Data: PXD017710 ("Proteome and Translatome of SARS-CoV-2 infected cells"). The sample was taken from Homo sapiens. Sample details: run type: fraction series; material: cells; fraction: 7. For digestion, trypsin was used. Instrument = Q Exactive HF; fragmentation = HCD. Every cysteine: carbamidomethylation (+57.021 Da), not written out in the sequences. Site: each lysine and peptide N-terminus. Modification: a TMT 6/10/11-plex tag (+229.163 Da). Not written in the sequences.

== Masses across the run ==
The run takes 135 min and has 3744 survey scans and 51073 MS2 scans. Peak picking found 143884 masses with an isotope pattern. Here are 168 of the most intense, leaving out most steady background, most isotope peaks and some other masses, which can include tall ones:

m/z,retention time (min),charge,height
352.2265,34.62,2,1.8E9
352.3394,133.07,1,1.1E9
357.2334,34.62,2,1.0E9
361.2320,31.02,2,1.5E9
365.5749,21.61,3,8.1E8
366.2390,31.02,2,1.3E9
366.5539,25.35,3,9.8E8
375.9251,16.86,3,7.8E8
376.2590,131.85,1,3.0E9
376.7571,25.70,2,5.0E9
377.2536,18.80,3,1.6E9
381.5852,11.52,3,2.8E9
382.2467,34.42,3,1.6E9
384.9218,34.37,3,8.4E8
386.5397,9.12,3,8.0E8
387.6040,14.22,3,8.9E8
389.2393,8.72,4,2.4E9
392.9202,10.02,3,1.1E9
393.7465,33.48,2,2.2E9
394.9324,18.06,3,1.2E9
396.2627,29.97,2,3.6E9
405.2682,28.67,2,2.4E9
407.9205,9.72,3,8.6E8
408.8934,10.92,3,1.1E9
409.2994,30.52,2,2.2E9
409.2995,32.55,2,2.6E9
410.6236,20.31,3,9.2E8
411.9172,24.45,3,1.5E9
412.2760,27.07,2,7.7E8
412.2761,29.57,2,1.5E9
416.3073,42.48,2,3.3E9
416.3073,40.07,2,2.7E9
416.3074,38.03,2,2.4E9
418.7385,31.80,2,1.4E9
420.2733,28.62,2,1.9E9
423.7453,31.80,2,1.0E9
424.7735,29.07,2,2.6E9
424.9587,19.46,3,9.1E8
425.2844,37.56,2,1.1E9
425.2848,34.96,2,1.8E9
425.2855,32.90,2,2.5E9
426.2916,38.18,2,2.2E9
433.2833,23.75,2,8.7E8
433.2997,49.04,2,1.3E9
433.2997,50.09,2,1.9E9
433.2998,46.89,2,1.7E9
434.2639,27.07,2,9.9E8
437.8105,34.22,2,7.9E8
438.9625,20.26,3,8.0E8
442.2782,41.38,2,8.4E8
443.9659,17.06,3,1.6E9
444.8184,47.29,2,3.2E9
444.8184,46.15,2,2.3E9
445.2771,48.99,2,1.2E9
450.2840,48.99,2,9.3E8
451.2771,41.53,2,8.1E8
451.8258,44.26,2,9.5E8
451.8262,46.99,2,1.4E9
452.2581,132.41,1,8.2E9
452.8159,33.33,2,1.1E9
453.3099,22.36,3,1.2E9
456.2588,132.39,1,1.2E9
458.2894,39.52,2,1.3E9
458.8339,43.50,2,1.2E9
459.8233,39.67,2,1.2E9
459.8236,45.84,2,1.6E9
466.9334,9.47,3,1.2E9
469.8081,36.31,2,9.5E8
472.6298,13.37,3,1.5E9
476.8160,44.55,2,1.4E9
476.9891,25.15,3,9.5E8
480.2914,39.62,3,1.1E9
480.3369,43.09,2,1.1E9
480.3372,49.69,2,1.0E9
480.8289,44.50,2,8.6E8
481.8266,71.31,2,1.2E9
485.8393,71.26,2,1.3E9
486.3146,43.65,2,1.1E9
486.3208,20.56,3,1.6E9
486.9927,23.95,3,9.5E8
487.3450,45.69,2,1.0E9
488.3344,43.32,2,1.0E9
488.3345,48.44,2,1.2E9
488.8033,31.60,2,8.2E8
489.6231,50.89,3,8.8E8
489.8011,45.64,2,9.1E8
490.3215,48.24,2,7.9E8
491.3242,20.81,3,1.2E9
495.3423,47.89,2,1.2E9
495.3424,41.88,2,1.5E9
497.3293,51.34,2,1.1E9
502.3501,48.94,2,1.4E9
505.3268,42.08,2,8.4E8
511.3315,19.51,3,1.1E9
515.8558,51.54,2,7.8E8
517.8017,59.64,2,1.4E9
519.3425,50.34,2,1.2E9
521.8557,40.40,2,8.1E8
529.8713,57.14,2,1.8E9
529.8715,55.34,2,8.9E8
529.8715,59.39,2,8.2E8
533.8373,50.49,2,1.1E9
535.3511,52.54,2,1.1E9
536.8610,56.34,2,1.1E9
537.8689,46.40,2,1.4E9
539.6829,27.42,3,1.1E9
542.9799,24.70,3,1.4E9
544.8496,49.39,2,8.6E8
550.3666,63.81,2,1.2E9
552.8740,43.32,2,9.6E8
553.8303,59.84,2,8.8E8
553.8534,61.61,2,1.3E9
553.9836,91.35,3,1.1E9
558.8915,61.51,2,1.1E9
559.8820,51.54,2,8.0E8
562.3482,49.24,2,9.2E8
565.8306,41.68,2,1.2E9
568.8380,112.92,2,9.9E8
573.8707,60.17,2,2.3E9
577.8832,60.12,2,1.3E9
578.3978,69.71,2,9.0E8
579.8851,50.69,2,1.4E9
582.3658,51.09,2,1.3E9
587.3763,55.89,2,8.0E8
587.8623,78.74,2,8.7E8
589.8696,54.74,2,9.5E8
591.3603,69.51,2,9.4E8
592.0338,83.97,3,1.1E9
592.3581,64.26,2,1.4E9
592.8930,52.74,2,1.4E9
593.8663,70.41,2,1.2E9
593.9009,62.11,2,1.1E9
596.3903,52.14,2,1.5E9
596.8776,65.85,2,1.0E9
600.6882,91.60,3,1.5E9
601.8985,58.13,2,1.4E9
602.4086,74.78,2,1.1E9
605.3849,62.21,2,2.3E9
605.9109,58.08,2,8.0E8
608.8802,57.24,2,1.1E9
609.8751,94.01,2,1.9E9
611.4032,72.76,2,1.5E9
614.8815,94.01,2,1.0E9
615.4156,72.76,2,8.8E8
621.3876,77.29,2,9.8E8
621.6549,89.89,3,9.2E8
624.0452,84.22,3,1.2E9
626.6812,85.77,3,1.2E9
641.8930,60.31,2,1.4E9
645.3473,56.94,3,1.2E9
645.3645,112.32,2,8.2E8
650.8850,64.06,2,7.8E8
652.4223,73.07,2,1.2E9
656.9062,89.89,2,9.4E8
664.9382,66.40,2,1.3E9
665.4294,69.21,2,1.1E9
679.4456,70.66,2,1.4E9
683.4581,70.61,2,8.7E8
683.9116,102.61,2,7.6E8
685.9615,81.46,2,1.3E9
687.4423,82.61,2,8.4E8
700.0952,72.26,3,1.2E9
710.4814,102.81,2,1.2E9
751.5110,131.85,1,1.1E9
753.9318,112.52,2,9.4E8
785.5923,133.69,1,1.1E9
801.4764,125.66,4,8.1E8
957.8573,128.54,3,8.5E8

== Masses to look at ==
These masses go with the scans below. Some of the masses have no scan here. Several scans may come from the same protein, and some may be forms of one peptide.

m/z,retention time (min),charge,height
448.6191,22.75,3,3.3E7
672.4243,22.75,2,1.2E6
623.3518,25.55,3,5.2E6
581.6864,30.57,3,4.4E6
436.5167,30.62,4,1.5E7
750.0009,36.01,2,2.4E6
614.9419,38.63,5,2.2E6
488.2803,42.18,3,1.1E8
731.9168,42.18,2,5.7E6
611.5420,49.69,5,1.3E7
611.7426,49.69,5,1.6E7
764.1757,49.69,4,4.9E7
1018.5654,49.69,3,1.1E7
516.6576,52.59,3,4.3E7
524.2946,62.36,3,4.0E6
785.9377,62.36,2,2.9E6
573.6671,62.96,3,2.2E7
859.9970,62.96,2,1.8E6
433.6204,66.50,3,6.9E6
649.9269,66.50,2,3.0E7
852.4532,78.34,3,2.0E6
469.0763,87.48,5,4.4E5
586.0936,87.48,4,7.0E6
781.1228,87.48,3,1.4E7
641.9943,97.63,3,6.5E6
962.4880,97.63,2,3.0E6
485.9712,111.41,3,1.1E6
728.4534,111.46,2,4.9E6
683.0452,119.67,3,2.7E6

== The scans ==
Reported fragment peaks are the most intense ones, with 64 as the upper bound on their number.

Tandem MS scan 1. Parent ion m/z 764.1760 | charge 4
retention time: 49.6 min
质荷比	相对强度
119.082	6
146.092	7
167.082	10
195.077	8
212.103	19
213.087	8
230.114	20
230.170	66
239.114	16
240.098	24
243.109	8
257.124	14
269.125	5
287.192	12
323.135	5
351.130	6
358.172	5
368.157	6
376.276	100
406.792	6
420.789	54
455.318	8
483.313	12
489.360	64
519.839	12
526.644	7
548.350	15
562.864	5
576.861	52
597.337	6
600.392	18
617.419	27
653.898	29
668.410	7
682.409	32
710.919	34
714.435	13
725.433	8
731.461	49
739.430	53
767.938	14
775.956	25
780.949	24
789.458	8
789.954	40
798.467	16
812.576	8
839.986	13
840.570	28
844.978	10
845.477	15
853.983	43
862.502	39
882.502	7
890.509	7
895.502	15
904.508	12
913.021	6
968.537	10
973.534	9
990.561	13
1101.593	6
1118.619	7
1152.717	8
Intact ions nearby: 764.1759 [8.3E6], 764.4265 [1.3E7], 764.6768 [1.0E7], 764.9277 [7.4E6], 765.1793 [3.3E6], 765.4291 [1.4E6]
Leading candidate: GPVKPTGGPGGGGTQTQQQMNQLK
Chance of being right: 99%
Protein: Probable ATP-dependent RNA helicase DDX6 (DDX6, P26196)
Ion assignments: y1 = 376.276, whole tag = 230.170, y2 = 489.360, b4^2 = 420.789, b13^2 = 739.430, b8^2 = 576.861, y4 = 731.461, b15^2 = 853.983, b14^2 = 789.954, y5 = 862.502, b12^2 = 710.919, b11^2 = 682.409, b10^2 = 653.898, b4 = 840.570, y3 = 617.419, b14-18^2 = 780.949, internal TQ = 230.114, internal GGP = 212.103, y3-17 = 600.392, y5-17 = 845.477, b7^2 = 548.350, b16-18^2 = 895.502, internal QQ = 257.124, y6 = 990.561, y4-17 = 714.435, b3 = 483.313, b6^2 = 519.839, b16^2 = 904.508, b1 = 287.192, b15-18^2 = 844.978, b17^2 = 968.537, y6-17 = 973.534, internal NQ = 243.109, b8 = 1152.717, a4 = 812.576, a3 = 455.318, y7 = 1118.619, y7-17 = 1101.593, internal GGPG = 269.125, internal QTQ = 358.172

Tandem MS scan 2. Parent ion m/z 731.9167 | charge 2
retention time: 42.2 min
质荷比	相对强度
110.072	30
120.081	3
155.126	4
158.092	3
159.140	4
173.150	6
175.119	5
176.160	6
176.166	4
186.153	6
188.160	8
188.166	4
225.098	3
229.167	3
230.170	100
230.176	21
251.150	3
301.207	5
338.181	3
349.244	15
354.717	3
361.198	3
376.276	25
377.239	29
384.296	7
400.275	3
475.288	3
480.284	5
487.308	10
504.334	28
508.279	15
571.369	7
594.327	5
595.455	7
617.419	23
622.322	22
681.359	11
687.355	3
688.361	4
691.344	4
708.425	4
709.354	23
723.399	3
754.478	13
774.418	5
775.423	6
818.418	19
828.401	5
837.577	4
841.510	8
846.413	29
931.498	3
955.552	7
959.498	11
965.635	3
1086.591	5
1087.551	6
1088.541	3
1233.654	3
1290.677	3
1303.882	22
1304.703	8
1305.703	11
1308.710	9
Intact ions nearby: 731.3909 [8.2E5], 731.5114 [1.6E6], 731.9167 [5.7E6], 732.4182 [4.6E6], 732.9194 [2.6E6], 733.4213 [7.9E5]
Leading candidate: FMNSHLQK
Chance of being right: 99%
Protein: Probable ATP-dependent RNA helicase DDX6 (DDX6, P26196)
Ion assignments: whole tag = 230.170, H immonium = 110.072, b5 = 846.413, b1 = 377.239, y2 = 504.334, y1 = 376.276, y3 = 617.419, b4 = 709.354, b3 = 622.322, a5 = 818.418, b2 = 508.279, a1 = 349.244, y4 = 754.478, b6 = 959.498, a4 = 681.359, y2-17 = 487.308, y5 = 841.510, y6 = 955.552, b7 = 1087.551, a2 = 480.284, b5-18 = 828.401, a3 = 594.327, y7 = 1086.591, b4-18 = 691.344, internal HL = 251.150, internal SH = 225.098, a6 = 931.498, precursor-17^2 = 723.399, F immonium = 120.081, internal SHL = 338.181

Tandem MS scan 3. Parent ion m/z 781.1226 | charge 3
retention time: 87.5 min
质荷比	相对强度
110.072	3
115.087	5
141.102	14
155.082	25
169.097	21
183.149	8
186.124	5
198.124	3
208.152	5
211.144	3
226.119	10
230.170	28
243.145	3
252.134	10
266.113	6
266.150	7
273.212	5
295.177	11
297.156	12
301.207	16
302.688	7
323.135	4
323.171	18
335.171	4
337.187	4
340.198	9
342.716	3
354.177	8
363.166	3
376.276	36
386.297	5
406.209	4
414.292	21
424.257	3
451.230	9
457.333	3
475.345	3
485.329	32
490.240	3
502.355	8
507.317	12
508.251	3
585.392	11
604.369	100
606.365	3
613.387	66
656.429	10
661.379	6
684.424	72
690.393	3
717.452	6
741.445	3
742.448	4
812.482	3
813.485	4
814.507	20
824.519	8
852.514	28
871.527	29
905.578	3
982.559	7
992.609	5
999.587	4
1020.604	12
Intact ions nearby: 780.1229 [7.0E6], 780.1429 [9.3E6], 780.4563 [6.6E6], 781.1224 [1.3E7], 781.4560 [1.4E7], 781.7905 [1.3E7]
Leading candidate: ALAQAPAPAPGPAQGPLPMK
Chance of being right: 99%
Protein: Specifically androgen-regulated gene protein (SARG, Q9BW04)
Ion assignments: y3 = 604.369, b5 = 684.424, b4 = 613.387, y1 = 376.276, b3 = 485.329, y6 = 871.527, b7 = 852.514, whole tag = 230.170, internal PG = 155.082, internal AP = 169.097, b2 = 414.292, y5 = 814.507, internal PAPG = 323.171, b1 = 301.207, internal AP-28 = 141.102, b9 = 1020.604, internal QAP = 297.156, y2 = 507.317, a4 = 585.392, internal PGP = 252.134, internal APG = 226.119, a5 = 656.429, internal PGPAQ = 451.230, internal PL-28 = 183.149, a7 = 824.519, internal GPAQ = 354.177, y3^2 = 302.688, internal PAP = 266.150, y7-17 = 982.559, y4 = 717.452, y11^2 = 661.379, a1 = 273.212, a9 = 992.609, a2 = 386.297, internal APAP = 337.187, y7 = 999.587, a3 = 457.333, internal PL = 211.144, internal PGPAQG = 508.251

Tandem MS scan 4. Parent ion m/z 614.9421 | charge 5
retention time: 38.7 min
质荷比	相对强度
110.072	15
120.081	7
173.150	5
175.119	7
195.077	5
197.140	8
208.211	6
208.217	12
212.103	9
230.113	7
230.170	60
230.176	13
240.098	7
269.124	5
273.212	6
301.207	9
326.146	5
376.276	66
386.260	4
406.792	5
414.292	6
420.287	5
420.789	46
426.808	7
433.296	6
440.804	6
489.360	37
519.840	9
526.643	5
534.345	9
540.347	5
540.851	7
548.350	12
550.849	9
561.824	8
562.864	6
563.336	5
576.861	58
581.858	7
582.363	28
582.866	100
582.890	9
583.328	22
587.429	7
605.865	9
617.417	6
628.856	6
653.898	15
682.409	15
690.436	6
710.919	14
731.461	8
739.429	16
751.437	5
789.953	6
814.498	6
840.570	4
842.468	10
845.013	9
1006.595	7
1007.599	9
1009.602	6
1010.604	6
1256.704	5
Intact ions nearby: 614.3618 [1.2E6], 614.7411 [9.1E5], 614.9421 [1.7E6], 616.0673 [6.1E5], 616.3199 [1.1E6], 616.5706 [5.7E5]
Leading candidate: GPVKPTGGPGGGGTQTQQQM[+15.9949]NQLK with an M+1 precursor
Chance of being right: 98%
Protein: Probable ATP-dependent RNA helicase DDX6 (DDX6, P26196)
Ion assignments: y1 = 376.276, whole tag = 230.170, b8^2 = 576.861, b4^2 = 420.789, y2 = 489.360, b13^2 = 739.429, b10^2 = 653.898, b11^2 = 682.409, b12^2 = 710.919, b7^2 = 548.350, b6^2 = 519.840, internal GGP = 212.103, y4 = 731.461, y5-64 = 814.498, b14^2 = 789.953, y3 = 617.417, internal PGGGG = 326.146, internal GGPG = 269.124, b4 = 840.570

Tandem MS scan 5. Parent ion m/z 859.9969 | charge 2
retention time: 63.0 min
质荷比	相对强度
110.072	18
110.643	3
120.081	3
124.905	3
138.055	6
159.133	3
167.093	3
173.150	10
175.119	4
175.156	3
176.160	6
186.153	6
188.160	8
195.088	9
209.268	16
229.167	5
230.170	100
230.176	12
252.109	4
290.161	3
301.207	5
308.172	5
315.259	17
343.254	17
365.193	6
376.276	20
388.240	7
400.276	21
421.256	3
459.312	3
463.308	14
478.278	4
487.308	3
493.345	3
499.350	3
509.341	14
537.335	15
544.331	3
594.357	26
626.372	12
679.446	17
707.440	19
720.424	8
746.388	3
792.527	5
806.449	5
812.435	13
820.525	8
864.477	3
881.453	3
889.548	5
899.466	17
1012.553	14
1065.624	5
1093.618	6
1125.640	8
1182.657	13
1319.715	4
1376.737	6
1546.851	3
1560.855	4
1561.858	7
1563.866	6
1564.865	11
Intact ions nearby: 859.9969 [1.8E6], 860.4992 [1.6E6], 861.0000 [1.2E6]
Leading candidate: LGHGLLSGEYSK
Chance of being right: 99%
Protein: Ubiquitin carboxyl-terminal hydrolase 5 (USP5, P45974)
Ion assignments: whole tag = 230.170, b4 = 594.357, b2 = 400.276, y1 = 376.276, b5 = 707.440, H immonium = 110.072, y6 = 899.466, a5 = 679.446, b1 = 343.254, a1 = 315.259, b3 = 537.335, y7 = 1012.553, a3 = 509.341, y2 = 463.308, y9 = 1182.657, y5 = 812.435, y3 = 626.372, internal GH = 195.088, b6 = 820.525, y8 = 1125.640, y11 = 1376.737, internal GHGL = 365.193, b9 = 1093.618, a9 = 1065.624, a6 = 792.527, internal HGL = 308.172, b7-18 = 889.548, y10 = 1319.715, internal GHG = 252.109, y6-18 = 881.453, internal GH-28 = 167.093, internal HGLL = 421.256

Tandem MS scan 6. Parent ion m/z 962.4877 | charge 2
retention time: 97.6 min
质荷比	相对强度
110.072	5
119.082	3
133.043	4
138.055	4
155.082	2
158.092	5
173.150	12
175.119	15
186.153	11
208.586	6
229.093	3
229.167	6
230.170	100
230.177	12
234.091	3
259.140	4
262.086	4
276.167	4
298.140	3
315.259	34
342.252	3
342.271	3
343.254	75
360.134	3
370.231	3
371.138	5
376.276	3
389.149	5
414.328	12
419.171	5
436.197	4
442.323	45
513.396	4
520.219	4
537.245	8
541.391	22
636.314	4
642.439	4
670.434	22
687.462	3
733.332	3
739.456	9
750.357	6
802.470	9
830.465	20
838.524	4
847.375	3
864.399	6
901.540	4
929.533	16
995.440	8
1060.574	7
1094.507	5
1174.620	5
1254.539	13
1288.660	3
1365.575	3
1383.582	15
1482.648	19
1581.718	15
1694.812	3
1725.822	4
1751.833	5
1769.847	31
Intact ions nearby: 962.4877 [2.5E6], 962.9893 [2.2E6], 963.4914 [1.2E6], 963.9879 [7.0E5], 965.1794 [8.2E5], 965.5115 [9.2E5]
Leading candidate: LVVECVMNNVTCTR
Chance of being right: 99%
Protein: Fatty acid-binding protein 5 (FABP5, Q01469)
Ion assignments: whole tag = 230.170, b1 = 343.254, b2 = 442.323, a1 = 315.259, b4 = 670.434, b3 = 541.391, b5 = 830.465, y12 = 1482.648, b6 = 929.533, y1 = 175.119, y13 = 1581.718, y11 = 1383.582, y10 = 1254.539, a2 = 414.328, a5 = 802.470, y8 = 995.440, y4 = 537.245, b7 = 1060.574, y7 = 864.399, y6 = 750.357, y3-17 = 419.171, y1-17 = 158.092, y9 = 1094.507, internal VEC-18 = 371.138, internal VEC = 389.149, b8 = 1174.620, y2-17 = 259.140, y5 = 636.314, a6 = 901.540, C(cam) immonium = 133.043, a3 = 513.396, internal TC = 262.086, y3 = 436.197, y2 = 276.167, a4 = 642.439, y4-17 = 520.219, y7-17 = 847.375, b9 = 1288.660, internal NN = 229.093, y6-17 = 733.332, internal MNN = 360.134, internal TC-28 = 234.091, y11-18 = 1365.575

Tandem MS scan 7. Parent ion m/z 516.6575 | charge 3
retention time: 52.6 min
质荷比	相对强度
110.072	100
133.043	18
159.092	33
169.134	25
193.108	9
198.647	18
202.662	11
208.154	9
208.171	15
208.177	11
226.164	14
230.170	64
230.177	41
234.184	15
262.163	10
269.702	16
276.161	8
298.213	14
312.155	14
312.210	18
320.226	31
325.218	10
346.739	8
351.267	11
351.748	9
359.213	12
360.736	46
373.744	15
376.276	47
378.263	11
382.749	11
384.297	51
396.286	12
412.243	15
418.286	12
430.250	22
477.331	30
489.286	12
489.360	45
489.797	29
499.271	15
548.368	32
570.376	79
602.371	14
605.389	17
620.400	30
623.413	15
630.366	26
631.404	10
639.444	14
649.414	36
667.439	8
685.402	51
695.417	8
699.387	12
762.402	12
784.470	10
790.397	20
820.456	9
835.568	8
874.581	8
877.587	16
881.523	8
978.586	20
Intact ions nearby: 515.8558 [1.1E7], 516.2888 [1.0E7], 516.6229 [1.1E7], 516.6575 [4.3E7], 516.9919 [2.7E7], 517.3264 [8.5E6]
Leading candidate: none found

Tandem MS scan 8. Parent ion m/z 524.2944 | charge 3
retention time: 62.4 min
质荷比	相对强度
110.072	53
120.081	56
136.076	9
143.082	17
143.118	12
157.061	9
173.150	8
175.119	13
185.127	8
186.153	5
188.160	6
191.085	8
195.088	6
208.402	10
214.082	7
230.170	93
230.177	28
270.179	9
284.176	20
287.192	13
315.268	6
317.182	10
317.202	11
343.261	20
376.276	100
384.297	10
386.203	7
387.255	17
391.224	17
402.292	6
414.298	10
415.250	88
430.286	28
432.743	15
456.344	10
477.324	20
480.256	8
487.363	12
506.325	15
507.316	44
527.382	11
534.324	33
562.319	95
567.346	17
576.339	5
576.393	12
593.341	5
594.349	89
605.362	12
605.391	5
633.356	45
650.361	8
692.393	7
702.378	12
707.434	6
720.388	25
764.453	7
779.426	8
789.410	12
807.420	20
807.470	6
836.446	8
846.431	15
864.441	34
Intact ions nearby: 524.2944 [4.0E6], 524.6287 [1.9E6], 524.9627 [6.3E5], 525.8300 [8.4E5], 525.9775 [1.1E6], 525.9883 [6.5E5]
Leading candidate: GQFASSGLSMK
Chance of being right: 99%
Protein: Conserved oligomeric Golgi complex subunit 1 (COG1, Q8WTW3)
Ion assignments: y1 = 376.276, b3 = 562.319, whole tag = 230.170, y3 = 594.349, b2 = 415.250, F immonium = 120.081, b4 = 633.356, y2 = 507.316, b7 = 864.441, a3 = 534.324, b5 = 720.388, b6 = 807.420, a2 = 387.255, b7-18 = 846.431, b1 = 287.192, a4 = 605.362, b5-18 = 702.378, b6-18 = 789.410, a6 = 779.426, a7 = 836.446, a5 = 692.393, y5 = 764.453, y4 = 707.434, y3-18 = 576.339

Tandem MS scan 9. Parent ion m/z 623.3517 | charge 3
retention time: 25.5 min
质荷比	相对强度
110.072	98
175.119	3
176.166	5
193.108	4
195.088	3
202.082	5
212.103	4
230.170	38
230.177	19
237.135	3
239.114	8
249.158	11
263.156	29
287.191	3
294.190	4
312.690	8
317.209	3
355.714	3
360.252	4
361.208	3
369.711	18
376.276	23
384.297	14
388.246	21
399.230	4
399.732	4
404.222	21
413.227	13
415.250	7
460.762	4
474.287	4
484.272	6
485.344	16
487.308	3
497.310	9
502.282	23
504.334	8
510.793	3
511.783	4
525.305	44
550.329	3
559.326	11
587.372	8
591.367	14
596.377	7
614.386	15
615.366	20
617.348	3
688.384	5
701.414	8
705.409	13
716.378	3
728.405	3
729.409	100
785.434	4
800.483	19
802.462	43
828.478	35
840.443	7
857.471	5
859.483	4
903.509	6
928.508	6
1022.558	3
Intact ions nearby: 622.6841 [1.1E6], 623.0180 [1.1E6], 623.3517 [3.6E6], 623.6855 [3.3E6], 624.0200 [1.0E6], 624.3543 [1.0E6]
Leading candidate: GQSINVHTPNSQK
Chance of being right: 99%
Protein: Serine/threonine-protein kinase VRK2 (VRK2, Q86Y07)
Ion assignments: b5 = 729.409, H immonium = 110.072, y5 = 802.462, whole tag = 230.170, b6 = 828.478, y1 = 376.276, b3 = 502.282, b4 = 615.366, a6 = 800.483, y3 = 591.367, y4 = 705.409, a5 = 701.414, y2 = 504.334, a4 = 587.372, internal HT = 239.114, b2 = 415.250, y6 = 903.509, b3-18 = 484.272, internal NS = 202.082, y4-17 = 688.384, internal PN = 212.103, y7-18^2 = 511.783, a3 = 474.287, y5-17 = 785.434, precursor-18^3 = 617.348, internal VH = 237.135, b1 = 287.191, y2-17 = 487.308, y7-18 = 1022.558

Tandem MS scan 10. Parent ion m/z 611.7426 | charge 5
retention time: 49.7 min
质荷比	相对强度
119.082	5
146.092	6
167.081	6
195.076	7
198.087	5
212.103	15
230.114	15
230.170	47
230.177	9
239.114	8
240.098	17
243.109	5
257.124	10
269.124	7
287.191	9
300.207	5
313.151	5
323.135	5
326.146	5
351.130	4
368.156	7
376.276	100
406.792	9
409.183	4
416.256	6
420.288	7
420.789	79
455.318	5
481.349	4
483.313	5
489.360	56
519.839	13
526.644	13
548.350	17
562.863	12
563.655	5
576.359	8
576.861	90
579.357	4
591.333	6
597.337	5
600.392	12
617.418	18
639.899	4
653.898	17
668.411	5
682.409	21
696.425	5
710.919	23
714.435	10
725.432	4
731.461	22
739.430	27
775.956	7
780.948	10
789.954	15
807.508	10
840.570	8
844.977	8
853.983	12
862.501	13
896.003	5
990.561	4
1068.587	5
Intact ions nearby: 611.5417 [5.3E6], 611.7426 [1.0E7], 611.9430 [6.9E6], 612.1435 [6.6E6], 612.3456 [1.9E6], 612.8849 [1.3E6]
Leading candidate: GPVKPTGGPGGGGTQTQQQMNQLK with an M+1 precursor
Chance of being right: 99%
Protein: Probable ATP-dependent RNA helicase DDX6 (DDX6, P26196)
Ion assignments: y1 = 376.276, b8^2 = 576.861, b4^2 = 420.789, y2 = 489.360, whole tag = 230.170, b13^2 = 739.430, b12^2 = 710.919, y4 = 731.461, b11^2 = 682.409, y3 = 617.418, b10^2 = 653.898, b7^2 = 548.350, internal GGP = 212.103, internal TQ = 230.114, b14^2 = 789.954, y5 = 862.501, b6^2 = 519.839, y3-17 = 600.392, b15^2 = 853.983, internal QQ = 257.124, y4-17 = 714.435, b14-18^2 = 780.948, b1 = 287.191, b4 = 840.570, b15-18^2 = 844.977, internal GGPG = 269.124, internal PGGGG = 326.146, internal NQ = 243.109, b3 = 483.313, a3 = 455.318, internal PTGG = 313.151, y6 = 990.561

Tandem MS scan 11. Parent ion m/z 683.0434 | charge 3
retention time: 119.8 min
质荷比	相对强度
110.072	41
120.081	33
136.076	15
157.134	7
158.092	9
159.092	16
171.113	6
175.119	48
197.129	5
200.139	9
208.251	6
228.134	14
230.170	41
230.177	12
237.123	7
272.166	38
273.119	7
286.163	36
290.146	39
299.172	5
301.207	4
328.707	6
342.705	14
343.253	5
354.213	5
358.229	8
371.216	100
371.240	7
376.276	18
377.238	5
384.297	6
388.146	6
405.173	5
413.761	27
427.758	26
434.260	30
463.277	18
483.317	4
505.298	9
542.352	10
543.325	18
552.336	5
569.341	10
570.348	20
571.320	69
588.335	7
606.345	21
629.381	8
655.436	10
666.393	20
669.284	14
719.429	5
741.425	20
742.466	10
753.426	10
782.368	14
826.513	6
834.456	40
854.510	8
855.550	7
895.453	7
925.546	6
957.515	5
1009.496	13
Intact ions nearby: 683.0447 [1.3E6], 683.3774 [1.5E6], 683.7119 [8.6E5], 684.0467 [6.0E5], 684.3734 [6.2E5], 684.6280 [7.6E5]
Leading candidate: FGHLGLAINLITYDDR
Chance of being right: 99%
Protein: Probable ATP-dependent RNA helicase DDX6 (DDX6, P26196)
Ion assignments: b5^2 = 371.216, b3 = 571.320, y1 = 175.119, H immonium = 110.072, whole tag = 230.170, y2 = 290.146, b3^2 = 286.163, F immonium = 120.081, b2 = 434.260, b6^2 = 427.758, b5 = 741.425, b4-18 = 666.393, b7^2 = 463.277, a3 = 543.325, Y immonium = 136.076, b4^2 = 342.705, y5 = 669.284, y6 = 782.368, internal IN = 228.134, y8 = 1009.496, y1-17 = 158.092, internal IN-28 = 200.139, b6 = 854.510, y2-17 = 273.119, y7 = 895.453, internal LG = 171.113, b7 = 925.546, a6 = 826.513, y3-17 = 388.146, b1 = 377.238, internal AIN = 299.172, y3 = 405.173

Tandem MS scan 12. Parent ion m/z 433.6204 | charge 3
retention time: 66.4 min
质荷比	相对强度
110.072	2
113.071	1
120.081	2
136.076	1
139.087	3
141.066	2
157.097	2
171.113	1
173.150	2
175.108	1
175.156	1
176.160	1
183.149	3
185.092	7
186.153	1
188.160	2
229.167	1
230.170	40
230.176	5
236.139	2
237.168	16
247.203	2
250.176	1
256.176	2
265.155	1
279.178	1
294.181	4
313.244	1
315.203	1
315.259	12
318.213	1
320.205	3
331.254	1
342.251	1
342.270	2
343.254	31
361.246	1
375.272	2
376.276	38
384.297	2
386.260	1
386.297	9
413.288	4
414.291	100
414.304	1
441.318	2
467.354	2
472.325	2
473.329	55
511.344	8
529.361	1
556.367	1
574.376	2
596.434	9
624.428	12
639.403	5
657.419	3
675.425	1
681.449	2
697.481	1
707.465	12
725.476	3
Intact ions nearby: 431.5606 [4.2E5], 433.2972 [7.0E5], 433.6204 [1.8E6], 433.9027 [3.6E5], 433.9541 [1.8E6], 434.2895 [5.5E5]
Leading candidate: LAPLTTPK
Chance of being right: 99%
Protein: Specifically androgen-regulated gene protein (SARG, Q9BW04)
Ion assignments: b2 = 414.291, y2 = 473.329, whole tag = 230.170, y1 = 376.276, b1 = 343.254, y2^2 = 237.168, a1 = 315.259, b5-18 = 707.465, b4 = 624.428, a2 = 386.297, a4 = 596.434, b3 = 511.344, y4-18 = 657.419, b5 = 725.476, y3 = 574.376, y4 = 675.425, a5 = 697.481, y3-17^2 = 279.178, y3-18 = 556.367

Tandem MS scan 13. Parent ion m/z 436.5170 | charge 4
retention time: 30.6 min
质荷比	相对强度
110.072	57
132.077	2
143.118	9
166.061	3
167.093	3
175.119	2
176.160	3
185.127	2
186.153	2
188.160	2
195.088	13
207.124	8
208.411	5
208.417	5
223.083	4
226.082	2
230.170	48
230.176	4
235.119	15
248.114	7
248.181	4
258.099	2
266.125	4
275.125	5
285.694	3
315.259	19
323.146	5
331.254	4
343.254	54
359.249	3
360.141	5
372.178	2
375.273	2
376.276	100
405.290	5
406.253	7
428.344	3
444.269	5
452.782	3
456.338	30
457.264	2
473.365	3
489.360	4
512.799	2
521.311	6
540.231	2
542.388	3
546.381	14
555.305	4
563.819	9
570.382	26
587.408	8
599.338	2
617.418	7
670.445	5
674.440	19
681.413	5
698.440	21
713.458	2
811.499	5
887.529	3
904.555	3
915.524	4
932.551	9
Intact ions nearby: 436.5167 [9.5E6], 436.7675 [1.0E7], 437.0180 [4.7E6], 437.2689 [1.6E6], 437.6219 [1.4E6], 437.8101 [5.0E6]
Leading candidate: LLNQPHHGAGIK
Chance of being right: 99%
Protein: Conserved oligomeric Golgi complex subunit 1 (COG1, Q8WTW3)
Ion assignments: y1 = 376.276, H immonium = 110.072, b1 = 343.254, whole tag = 230.170, b2 = 456.338, b3 = 570.382, b4 = 698.440, a1 = 315.259, y5 = 674.440, internal PH = 235.119, y3 = 546.381, internal HG = 195.088, b6 = 932.551, b8^2 = 563.819, internal PH-28 = 207.124, y6^2 = 406.253, y4 = 617.418, internal HGAG = 323.146, y6 = 811.499, a4 = 670.445, b4-17 = 681.413, internal HH = 275.125, b8-17^2 = 555.305, internal HGA = 266.125, b6-17 = 915.524, y2 = 489.360, a3 = 542.388, a2 = 428.344, y1-17 = 359.249, a6 = 904.555, internal HG-28 = 167.093, b9^2 = 599.338, internal PHH = 372.178

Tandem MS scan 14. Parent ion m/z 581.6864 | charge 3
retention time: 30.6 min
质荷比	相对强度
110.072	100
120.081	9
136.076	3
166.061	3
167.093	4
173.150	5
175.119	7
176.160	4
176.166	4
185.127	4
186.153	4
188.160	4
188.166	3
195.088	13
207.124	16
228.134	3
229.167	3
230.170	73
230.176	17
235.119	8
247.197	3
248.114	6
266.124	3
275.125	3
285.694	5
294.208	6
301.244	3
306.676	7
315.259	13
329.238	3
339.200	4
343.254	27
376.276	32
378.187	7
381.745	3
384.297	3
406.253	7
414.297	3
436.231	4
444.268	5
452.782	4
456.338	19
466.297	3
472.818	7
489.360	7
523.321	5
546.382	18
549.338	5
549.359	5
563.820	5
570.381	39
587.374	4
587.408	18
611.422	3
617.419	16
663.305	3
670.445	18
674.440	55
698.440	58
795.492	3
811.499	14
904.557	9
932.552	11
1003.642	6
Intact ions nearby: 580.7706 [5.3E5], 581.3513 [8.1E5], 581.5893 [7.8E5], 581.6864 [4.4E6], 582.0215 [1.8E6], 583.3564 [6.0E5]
Same neutral mass as scan 13, at another charge and at about the same time. Shared peaks include scan 13's b8^2, y1, y2, y3, y4, y5, y6 and y6^2.
Leading candidate: LLNQPHHGAGIK
Chance of being right: 99%
Protein: Conserved oligomeric Golgi complex subunit 1 (COG1, Q8WTW3)
Ion assignments: H immonium = 110.072, whole tag = 230.170, b4 = 698.440, y5 = 674.440, b3 = 570.381, y1 = 376.276, b1 = 343.254, b2 = 456.338, y3 = 546.382, a4 = 670.445, y4 = 617.419, internal PH-28 = 207.124, y6 = 811.499, internal HG = 195.088, a1 = 315.259, b6 = 932.552, a6 = 904.557, internal PH = 235.119, y6^2 = 406.253, y2 = 489.360, b8^2 = 563.820, internal HG-28 = 167.093, internal HGA = 266.124, internal HH = 275.125, internal LN = 228.134, b5 = 795.492

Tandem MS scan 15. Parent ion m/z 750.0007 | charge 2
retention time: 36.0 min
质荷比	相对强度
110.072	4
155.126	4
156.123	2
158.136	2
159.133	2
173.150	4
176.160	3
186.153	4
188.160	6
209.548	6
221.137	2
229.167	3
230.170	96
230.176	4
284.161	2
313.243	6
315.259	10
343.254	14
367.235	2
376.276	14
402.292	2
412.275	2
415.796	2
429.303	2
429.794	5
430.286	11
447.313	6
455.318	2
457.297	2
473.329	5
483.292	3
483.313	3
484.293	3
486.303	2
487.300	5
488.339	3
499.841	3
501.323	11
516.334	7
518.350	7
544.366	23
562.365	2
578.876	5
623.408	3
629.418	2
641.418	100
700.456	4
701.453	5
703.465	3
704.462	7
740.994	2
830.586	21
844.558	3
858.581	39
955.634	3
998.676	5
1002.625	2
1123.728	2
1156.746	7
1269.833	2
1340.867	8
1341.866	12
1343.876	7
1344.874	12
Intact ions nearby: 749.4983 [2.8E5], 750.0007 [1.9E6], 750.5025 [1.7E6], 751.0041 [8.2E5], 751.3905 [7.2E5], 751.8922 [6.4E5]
Leading candidate: LSAKPPAK
Chance of being right: 99%
Protein: Non-histone chromosomal protein HMG-14 (HMGN1, P05114)
Ion assignments: y4 = 641.418, whole tag = 230.170, b4 = 858.581, y3 = 544.366, a4 = 830.586, y1 = 376.276, b1 = 343.254, b3 = 501.323, b2 = 430.286, a1 = 315.259, y7 = 1156.746, internal SAK = 516.334, y2 = 447.313, y5 = 998.676, a3 = 473.329, b4^2 = 429.794, y7^2 = 578.876, y4-18 = 623.408, y5^2 = 499.841, b5 = 955.634, b3-18 = 483.313, precursor-18^2 = 740.994, y2-18 = 429.303, a2 = 402.292, b7 = 1123.728, b7^2 = 562.365, b2-18 = 412.275, internal KP = 455.318

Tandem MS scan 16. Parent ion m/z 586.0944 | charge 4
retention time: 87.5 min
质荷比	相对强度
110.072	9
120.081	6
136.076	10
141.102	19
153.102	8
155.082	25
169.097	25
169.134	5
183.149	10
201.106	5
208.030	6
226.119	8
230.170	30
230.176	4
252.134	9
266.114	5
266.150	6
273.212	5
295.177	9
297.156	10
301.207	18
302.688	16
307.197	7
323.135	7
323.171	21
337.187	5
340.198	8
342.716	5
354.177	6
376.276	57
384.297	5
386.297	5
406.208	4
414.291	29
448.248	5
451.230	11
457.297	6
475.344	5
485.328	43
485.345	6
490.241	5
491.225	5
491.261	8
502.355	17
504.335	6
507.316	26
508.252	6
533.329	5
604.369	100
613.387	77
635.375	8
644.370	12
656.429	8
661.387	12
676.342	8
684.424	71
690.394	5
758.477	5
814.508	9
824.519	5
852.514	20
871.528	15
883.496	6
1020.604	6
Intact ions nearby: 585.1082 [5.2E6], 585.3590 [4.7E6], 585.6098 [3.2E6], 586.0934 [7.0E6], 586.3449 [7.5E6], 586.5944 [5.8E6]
Same neutral mass as scan 3, in a different charge state and at about the same time. The peaks in common include scan 3's b7, b9, y1, y2, y3, y3^2, y5 and y6.
Leading candidate: ALAQAPAPAPGPAQGPLPMK
Chance of being right: 99%
Protein: Specifically androgen-regulated gene protein (SARG, Q9BW04)
Ion assignments: y3 = 604.369, b4 = 613.387, b5 = 684.424, y1 = 376.276, b3 = 485.328, whole tag = 230.170, b2 = 414.291, y2 = 507.316, internal PG = 155.082, internal AP = 169.097, internal PAPG = 323.171, b7 = 852.514, internal AP-28 = 141.102, b1 = 301.207, y3^2 = 302.688, y6 = 871.528, internal PGPAQ = 451.230, internal QAP = 297.156, internal PGP = 252.134, y5 = 814.508, internal PAPAPG = 491.261, a5 = 656.429, internal APG = 226.119, internal PGPAQG = 508.252, internal GPAQ = 354.177, internal PAP = 266.150, b9 = 1020.604, a1 = 273.212, a2 = 386.297, a7 = 824.519, internal APAP = 337.187

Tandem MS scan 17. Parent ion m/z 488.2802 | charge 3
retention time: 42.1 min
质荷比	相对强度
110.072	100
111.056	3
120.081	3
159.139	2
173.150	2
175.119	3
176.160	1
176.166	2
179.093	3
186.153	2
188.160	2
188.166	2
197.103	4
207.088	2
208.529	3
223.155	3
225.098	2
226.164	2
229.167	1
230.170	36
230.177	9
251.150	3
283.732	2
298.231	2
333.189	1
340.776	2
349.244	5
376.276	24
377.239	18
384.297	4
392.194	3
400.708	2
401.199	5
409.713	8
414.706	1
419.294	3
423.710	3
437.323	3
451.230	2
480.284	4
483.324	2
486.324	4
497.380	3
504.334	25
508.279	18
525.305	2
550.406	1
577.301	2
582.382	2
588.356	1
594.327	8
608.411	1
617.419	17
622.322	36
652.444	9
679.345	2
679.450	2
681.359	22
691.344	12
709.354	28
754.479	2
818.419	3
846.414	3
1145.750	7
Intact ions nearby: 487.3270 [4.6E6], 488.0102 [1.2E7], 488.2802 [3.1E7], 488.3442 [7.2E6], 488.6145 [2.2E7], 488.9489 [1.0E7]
Same neutral mass as scan 2, at another charge and at about the same time. Shared peaks include that scan's b2, b3, b4, b5, y1, y2, y3 and y4.
Leading candidate: FMNSHLQK
Chance of being right: 99%
Protein: Probable ATP-dependent RNA helicase DDX6 (DDX6, P26196)
Ion assignments: H immonium = 110.072, whole tag = 230.170, b3 = 622.322, b4 = 709.354, y2 = 504.334, y1 = 376.276, a4 = 681.359, b1 = 377.239, b2 = 508.279, y3 = 617.419, b4-18 = 691.344, a3 = 594.327, a1 = 349.244, internal SH-28 = 197.103, y2-18 = 486.324, a2 = 480.284, F immonium = 120.081, a5 = 818.419, internal HL-28 = 223.155, b5^2 = 423.710, internal HL = 251.150, b5 = 846.414, internal SH = 225.098, y4 = 754.479, internal SH-18 = 207.088, b5-18^2 = 414.706

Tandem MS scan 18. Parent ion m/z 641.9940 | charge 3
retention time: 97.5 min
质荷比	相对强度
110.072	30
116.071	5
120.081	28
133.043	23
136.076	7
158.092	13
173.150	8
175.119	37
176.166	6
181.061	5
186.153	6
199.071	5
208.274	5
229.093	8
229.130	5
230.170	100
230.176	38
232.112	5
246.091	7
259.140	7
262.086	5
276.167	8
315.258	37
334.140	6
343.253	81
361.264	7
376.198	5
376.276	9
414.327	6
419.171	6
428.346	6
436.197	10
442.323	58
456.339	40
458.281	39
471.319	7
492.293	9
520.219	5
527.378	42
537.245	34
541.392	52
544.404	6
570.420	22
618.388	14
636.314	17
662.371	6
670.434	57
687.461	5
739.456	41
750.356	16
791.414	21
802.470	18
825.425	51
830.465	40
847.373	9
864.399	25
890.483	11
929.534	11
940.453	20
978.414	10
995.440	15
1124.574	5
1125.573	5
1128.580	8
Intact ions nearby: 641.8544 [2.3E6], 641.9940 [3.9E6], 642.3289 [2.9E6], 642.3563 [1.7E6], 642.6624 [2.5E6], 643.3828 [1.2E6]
Same neutral mass as scan 6, in a different charge state and at about the same time. Recurring here: scan 6's y1, y2, y3, y4, y5, y6, y7 and y8.
Leading candidate: LVVECVMNNVTCTR
Chance of being right: 99%
Protein: Fatty acid-binding protein 5 (FABP5, Q01469)
Ion assignments: whole tag = 230.170, b1 = 343.253, b2 = 442.323, b4 = 670.434, b3 = 541.392, b5 = 830.465, y1 = 175.119, a1 = 315.258, y4 = 537.245, y7 = 864.399, C(cam) immonium = 133.043, a5 = 802.470, y5 = 636.314, y6 = 750.356, y8 = 995.440, y1-17 = 158.092, b6 = 929.534, y3 = 436.197, y8-17 = 978.414, y7-17 = 847.373, y2 = 276.167, internal NN = 229.093, internal MN = 246.091, y2-17 = 259.140, y3-17 = 419.171, a2 = 414.327, internal TC = 262.086, y4-17 = 520.219

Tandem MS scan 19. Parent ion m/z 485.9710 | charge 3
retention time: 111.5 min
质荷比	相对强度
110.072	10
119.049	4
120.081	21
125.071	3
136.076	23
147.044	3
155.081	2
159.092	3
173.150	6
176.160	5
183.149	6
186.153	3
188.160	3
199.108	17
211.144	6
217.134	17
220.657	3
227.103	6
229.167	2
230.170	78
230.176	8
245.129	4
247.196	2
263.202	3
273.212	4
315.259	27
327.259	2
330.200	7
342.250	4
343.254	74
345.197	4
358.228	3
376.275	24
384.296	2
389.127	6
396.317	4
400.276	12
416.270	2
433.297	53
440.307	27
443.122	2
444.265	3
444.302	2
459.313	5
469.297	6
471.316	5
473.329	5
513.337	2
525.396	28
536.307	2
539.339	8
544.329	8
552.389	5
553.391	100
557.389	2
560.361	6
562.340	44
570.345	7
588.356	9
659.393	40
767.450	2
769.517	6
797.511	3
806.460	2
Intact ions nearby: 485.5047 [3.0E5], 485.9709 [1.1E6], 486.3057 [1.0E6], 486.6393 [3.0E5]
Leading candidate: LPIPFPEGK
Chance of being right: 99%
Protein: Serine/threonine-protein kinase VRK2 (VRK2, Q86Y07)
Ion assignments: b3 = 553.391, whole tag = 230.170, b1 = 343.254, y2 = 433.297, y3 = 562.340, y4 = 659.393, a3 = 525.396, b2 = 440.307, a1 = 315.259, y1 = 376.275, F immonium = 120.081, internal PF-28 = 217.134, internal PE-28 = 199.108, y3-18 = 544.329, y4^2 = 330.200, internal PI-28 = 183.149, internal PE = 227.103, internal PI = 211.144, a5 = 769.517, internal PF = 245.129, b5 = 797.511, y5 = 806.460, y2-17 = 416.270

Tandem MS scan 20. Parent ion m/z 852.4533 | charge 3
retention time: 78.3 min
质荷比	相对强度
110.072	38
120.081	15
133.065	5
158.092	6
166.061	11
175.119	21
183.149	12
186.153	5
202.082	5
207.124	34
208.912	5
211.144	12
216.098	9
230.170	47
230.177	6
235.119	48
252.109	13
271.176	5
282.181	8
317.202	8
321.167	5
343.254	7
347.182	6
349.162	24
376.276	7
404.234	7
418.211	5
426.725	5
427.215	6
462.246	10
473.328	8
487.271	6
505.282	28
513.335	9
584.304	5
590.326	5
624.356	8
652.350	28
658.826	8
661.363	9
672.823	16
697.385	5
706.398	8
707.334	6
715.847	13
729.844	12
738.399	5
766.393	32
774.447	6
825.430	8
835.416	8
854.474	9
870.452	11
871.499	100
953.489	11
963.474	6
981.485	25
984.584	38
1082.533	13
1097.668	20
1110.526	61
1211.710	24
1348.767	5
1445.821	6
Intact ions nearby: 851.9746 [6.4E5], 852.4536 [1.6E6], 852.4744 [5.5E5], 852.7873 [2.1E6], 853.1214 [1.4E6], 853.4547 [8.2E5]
Leading candidate: SSTFNSQEPHNILPLASSQIR
Chance of being right: 99%
Protein: Conserved oligomeric Golgi complex subunit 1 (COG1, Q8WTW3)
Ion assignments: y8 = 871.499, b8 = 1110.526, internal PH = 235.119, whole tag = 230.170, y9 = 984.584, H immonium = 110.072, internal PH-28 = 207.124, b5 = 766.393, b4 = 652.350, b3 = 505.282, b7 = 981.485, y11 = 1211.710, internal PHN = 349.162, y1 = 175.119, y10 = 1097.668, b10^2 = 672.823, F immonium = 120.081, a8 = 1082.533, internal HN = 252.109, internal LP = 211.144, b11^2 = 729.844, internal LP-28 = 183.149, a7 = 953.489, internal PHNI = 462.246, internal SQ = 216.098, y6 = 661.363, y8-17 = 854.474, internal PLA = 282.181, a4 = 624.356, b1 = 317.202, b6-18 = 835.416, b2 = 404.234, y7 = 774.447, b3-18 = 487.271, y13 = 1445.821, b7-18 = 963.474, y1-17 = 158.092, y5 = 590.326, internal PLASSQ = 584.304, y2-17 = 271.176, a5 = 738.399, y12 = 1348.767, internal NS = 202.082

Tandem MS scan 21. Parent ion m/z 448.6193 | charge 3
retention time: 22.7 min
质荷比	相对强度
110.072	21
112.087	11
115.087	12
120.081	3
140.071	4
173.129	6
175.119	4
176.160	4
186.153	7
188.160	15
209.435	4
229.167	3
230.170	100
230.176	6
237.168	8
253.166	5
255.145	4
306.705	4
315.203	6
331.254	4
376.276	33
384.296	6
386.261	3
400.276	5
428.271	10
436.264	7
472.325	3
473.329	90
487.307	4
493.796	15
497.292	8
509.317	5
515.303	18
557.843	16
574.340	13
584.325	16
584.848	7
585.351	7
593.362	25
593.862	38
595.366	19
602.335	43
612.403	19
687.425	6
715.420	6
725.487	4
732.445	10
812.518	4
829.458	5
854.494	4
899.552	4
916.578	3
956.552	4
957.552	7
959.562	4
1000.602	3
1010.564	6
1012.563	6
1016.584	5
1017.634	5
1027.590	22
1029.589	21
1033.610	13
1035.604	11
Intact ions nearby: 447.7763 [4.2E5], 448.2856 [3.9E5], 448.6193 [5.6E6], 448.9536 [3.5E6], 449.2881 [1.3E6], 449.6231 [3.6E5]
Leading candidate: PTSSIRPK
Chance of being right: 99%
Protein: Specifically androgen-regulated gene protein (SARG, Q9BW04)
Ion assignments: whole tag = 230.170, y2 = 473.329, b4 = 602.335, y1 = 376.276, y3-17 = 612.403, b3 = 515.303, b4-18 = 584.325, a4 = 574.340, R-17 immonium = 112.087, b2 = 428.271, y2^2 = 237.168, b3-18 = 497.292, b6^2 = 436.264, b5 = 715.420, a5 = 687.425, y7 = 1017.634, y7^2 = 509.317, a2 = 400.276, a3 = 487.307, y3-17^2 = 306.705, y6-17 = 899.552, b6-17 = 854.494, y5-17 = 812.518, y4-17 = 725.487, y6 = 916.578, y7-17 = 1000.602

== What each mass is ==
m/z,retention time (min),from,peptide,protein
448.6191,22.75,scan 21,PTSSIRPK,SARG
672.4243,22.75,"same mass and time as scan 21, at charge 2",PTSSIRPK,SARG
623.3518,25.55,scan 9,GQSINVHTPNSQK,VRK2
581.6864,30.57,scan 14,LLNQPHHGAGIK,COG1
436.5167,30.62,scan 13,LLNQPHHGAGIK,COG1
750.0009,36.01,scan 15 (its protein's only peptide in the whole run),LSAKPPAK,HMGN1 (rests on one peptide)
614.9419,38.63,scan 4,GPVKPTGGPGGGGTQTQQQM[+15.9949]NQLK with an M+1 precursor,DDX6
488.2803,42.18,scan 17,FMNSHLQK,DDX6
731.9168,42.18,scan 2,FMNSHLQK,DDX6
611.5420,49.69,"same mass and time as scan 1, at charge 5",GPVKPTGGPGGGGTQTQQQMNQLK,DDX6
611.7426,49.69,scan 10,GPVKPTGGPGGGGTQTQQQMNQLK with an M+1 precursor,DDX6
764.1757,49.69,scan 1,GPVKPTGGPGGGGTQTQQQMNQLK,DDX6
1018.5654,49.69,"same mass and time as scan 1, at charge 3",GPVKPTGGPGGGGTQTQQQMNQLK,DDX6
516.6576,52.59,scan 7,not assigned,-
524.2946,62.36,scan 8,GQFASSGLSMK,COG1
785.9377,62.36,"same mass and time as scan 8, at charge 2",GQFASSGLSMK,COG1
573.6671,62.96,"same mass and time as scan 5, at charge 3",LGHGLLSGEYSK,USP5
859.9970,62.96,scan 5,LGHGLLSGEYSK,USP5
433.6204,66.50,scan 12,LAPLTTPK,SARG
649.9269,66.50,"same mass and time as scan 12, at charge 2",LAPLTTPK,SARG
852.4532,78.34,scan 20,SSTFNSQEPHNILPLASSQIR,COG1
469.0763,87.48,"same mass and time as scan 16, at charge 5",ALAQAPAPAPGPAQGPLPMK,SARG
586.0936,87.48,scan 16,ALAQAPAPAPGPAQGPLPMK,SARG
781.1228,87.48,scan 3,ALAQAPAPAPGPAQGPLPMK,SARG
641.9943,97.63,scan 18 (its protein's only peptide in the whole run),LVVECVMNNVTCTR,FABP5 (rests on one peptide)
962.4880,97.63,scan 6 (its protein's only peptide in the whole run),LVVECVMNNVTCTR,FABP5 (rests on one peptide)
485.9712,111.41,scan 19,LPIPFPEGK,VRK2
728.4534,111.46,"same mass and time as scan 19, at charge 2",LPIPFPEGK,VRK2
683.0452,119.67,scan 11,FGHLGLAINLITYDDR,DDX6

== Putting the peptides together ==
- Scans 1, 2, 4, 10, 11 and 17: 3 peptides of Probable ATP-dependent RNA helicase DDX6 (DDX6, P26196). These scans cover residues 23-46, 287-294 and 428-443 of its 483 residues.
- Scans 3, 12, 16 and 21: 3 peptides of Specifically androgen-regulated gene protein (SARG, Q9BW04). These scans cover residues 290-297, 370-377 and 409-428 of its 601 residues.
- Scans 8, 13, 14 and 20: 3 peptides of Conserved oligomeric Golgi complex subunit 1 (COG1, Q8WTW3). These scans cover residues 241-252, 496-506 and 890-910 of its 980 residues.
- Scans 9 and 19: 2 peptides of Serine/threonine-protein kinase VRK2 (VRK2, Q86Y07). These scans cover residues 11-19 and 329-341 of its 508 residues.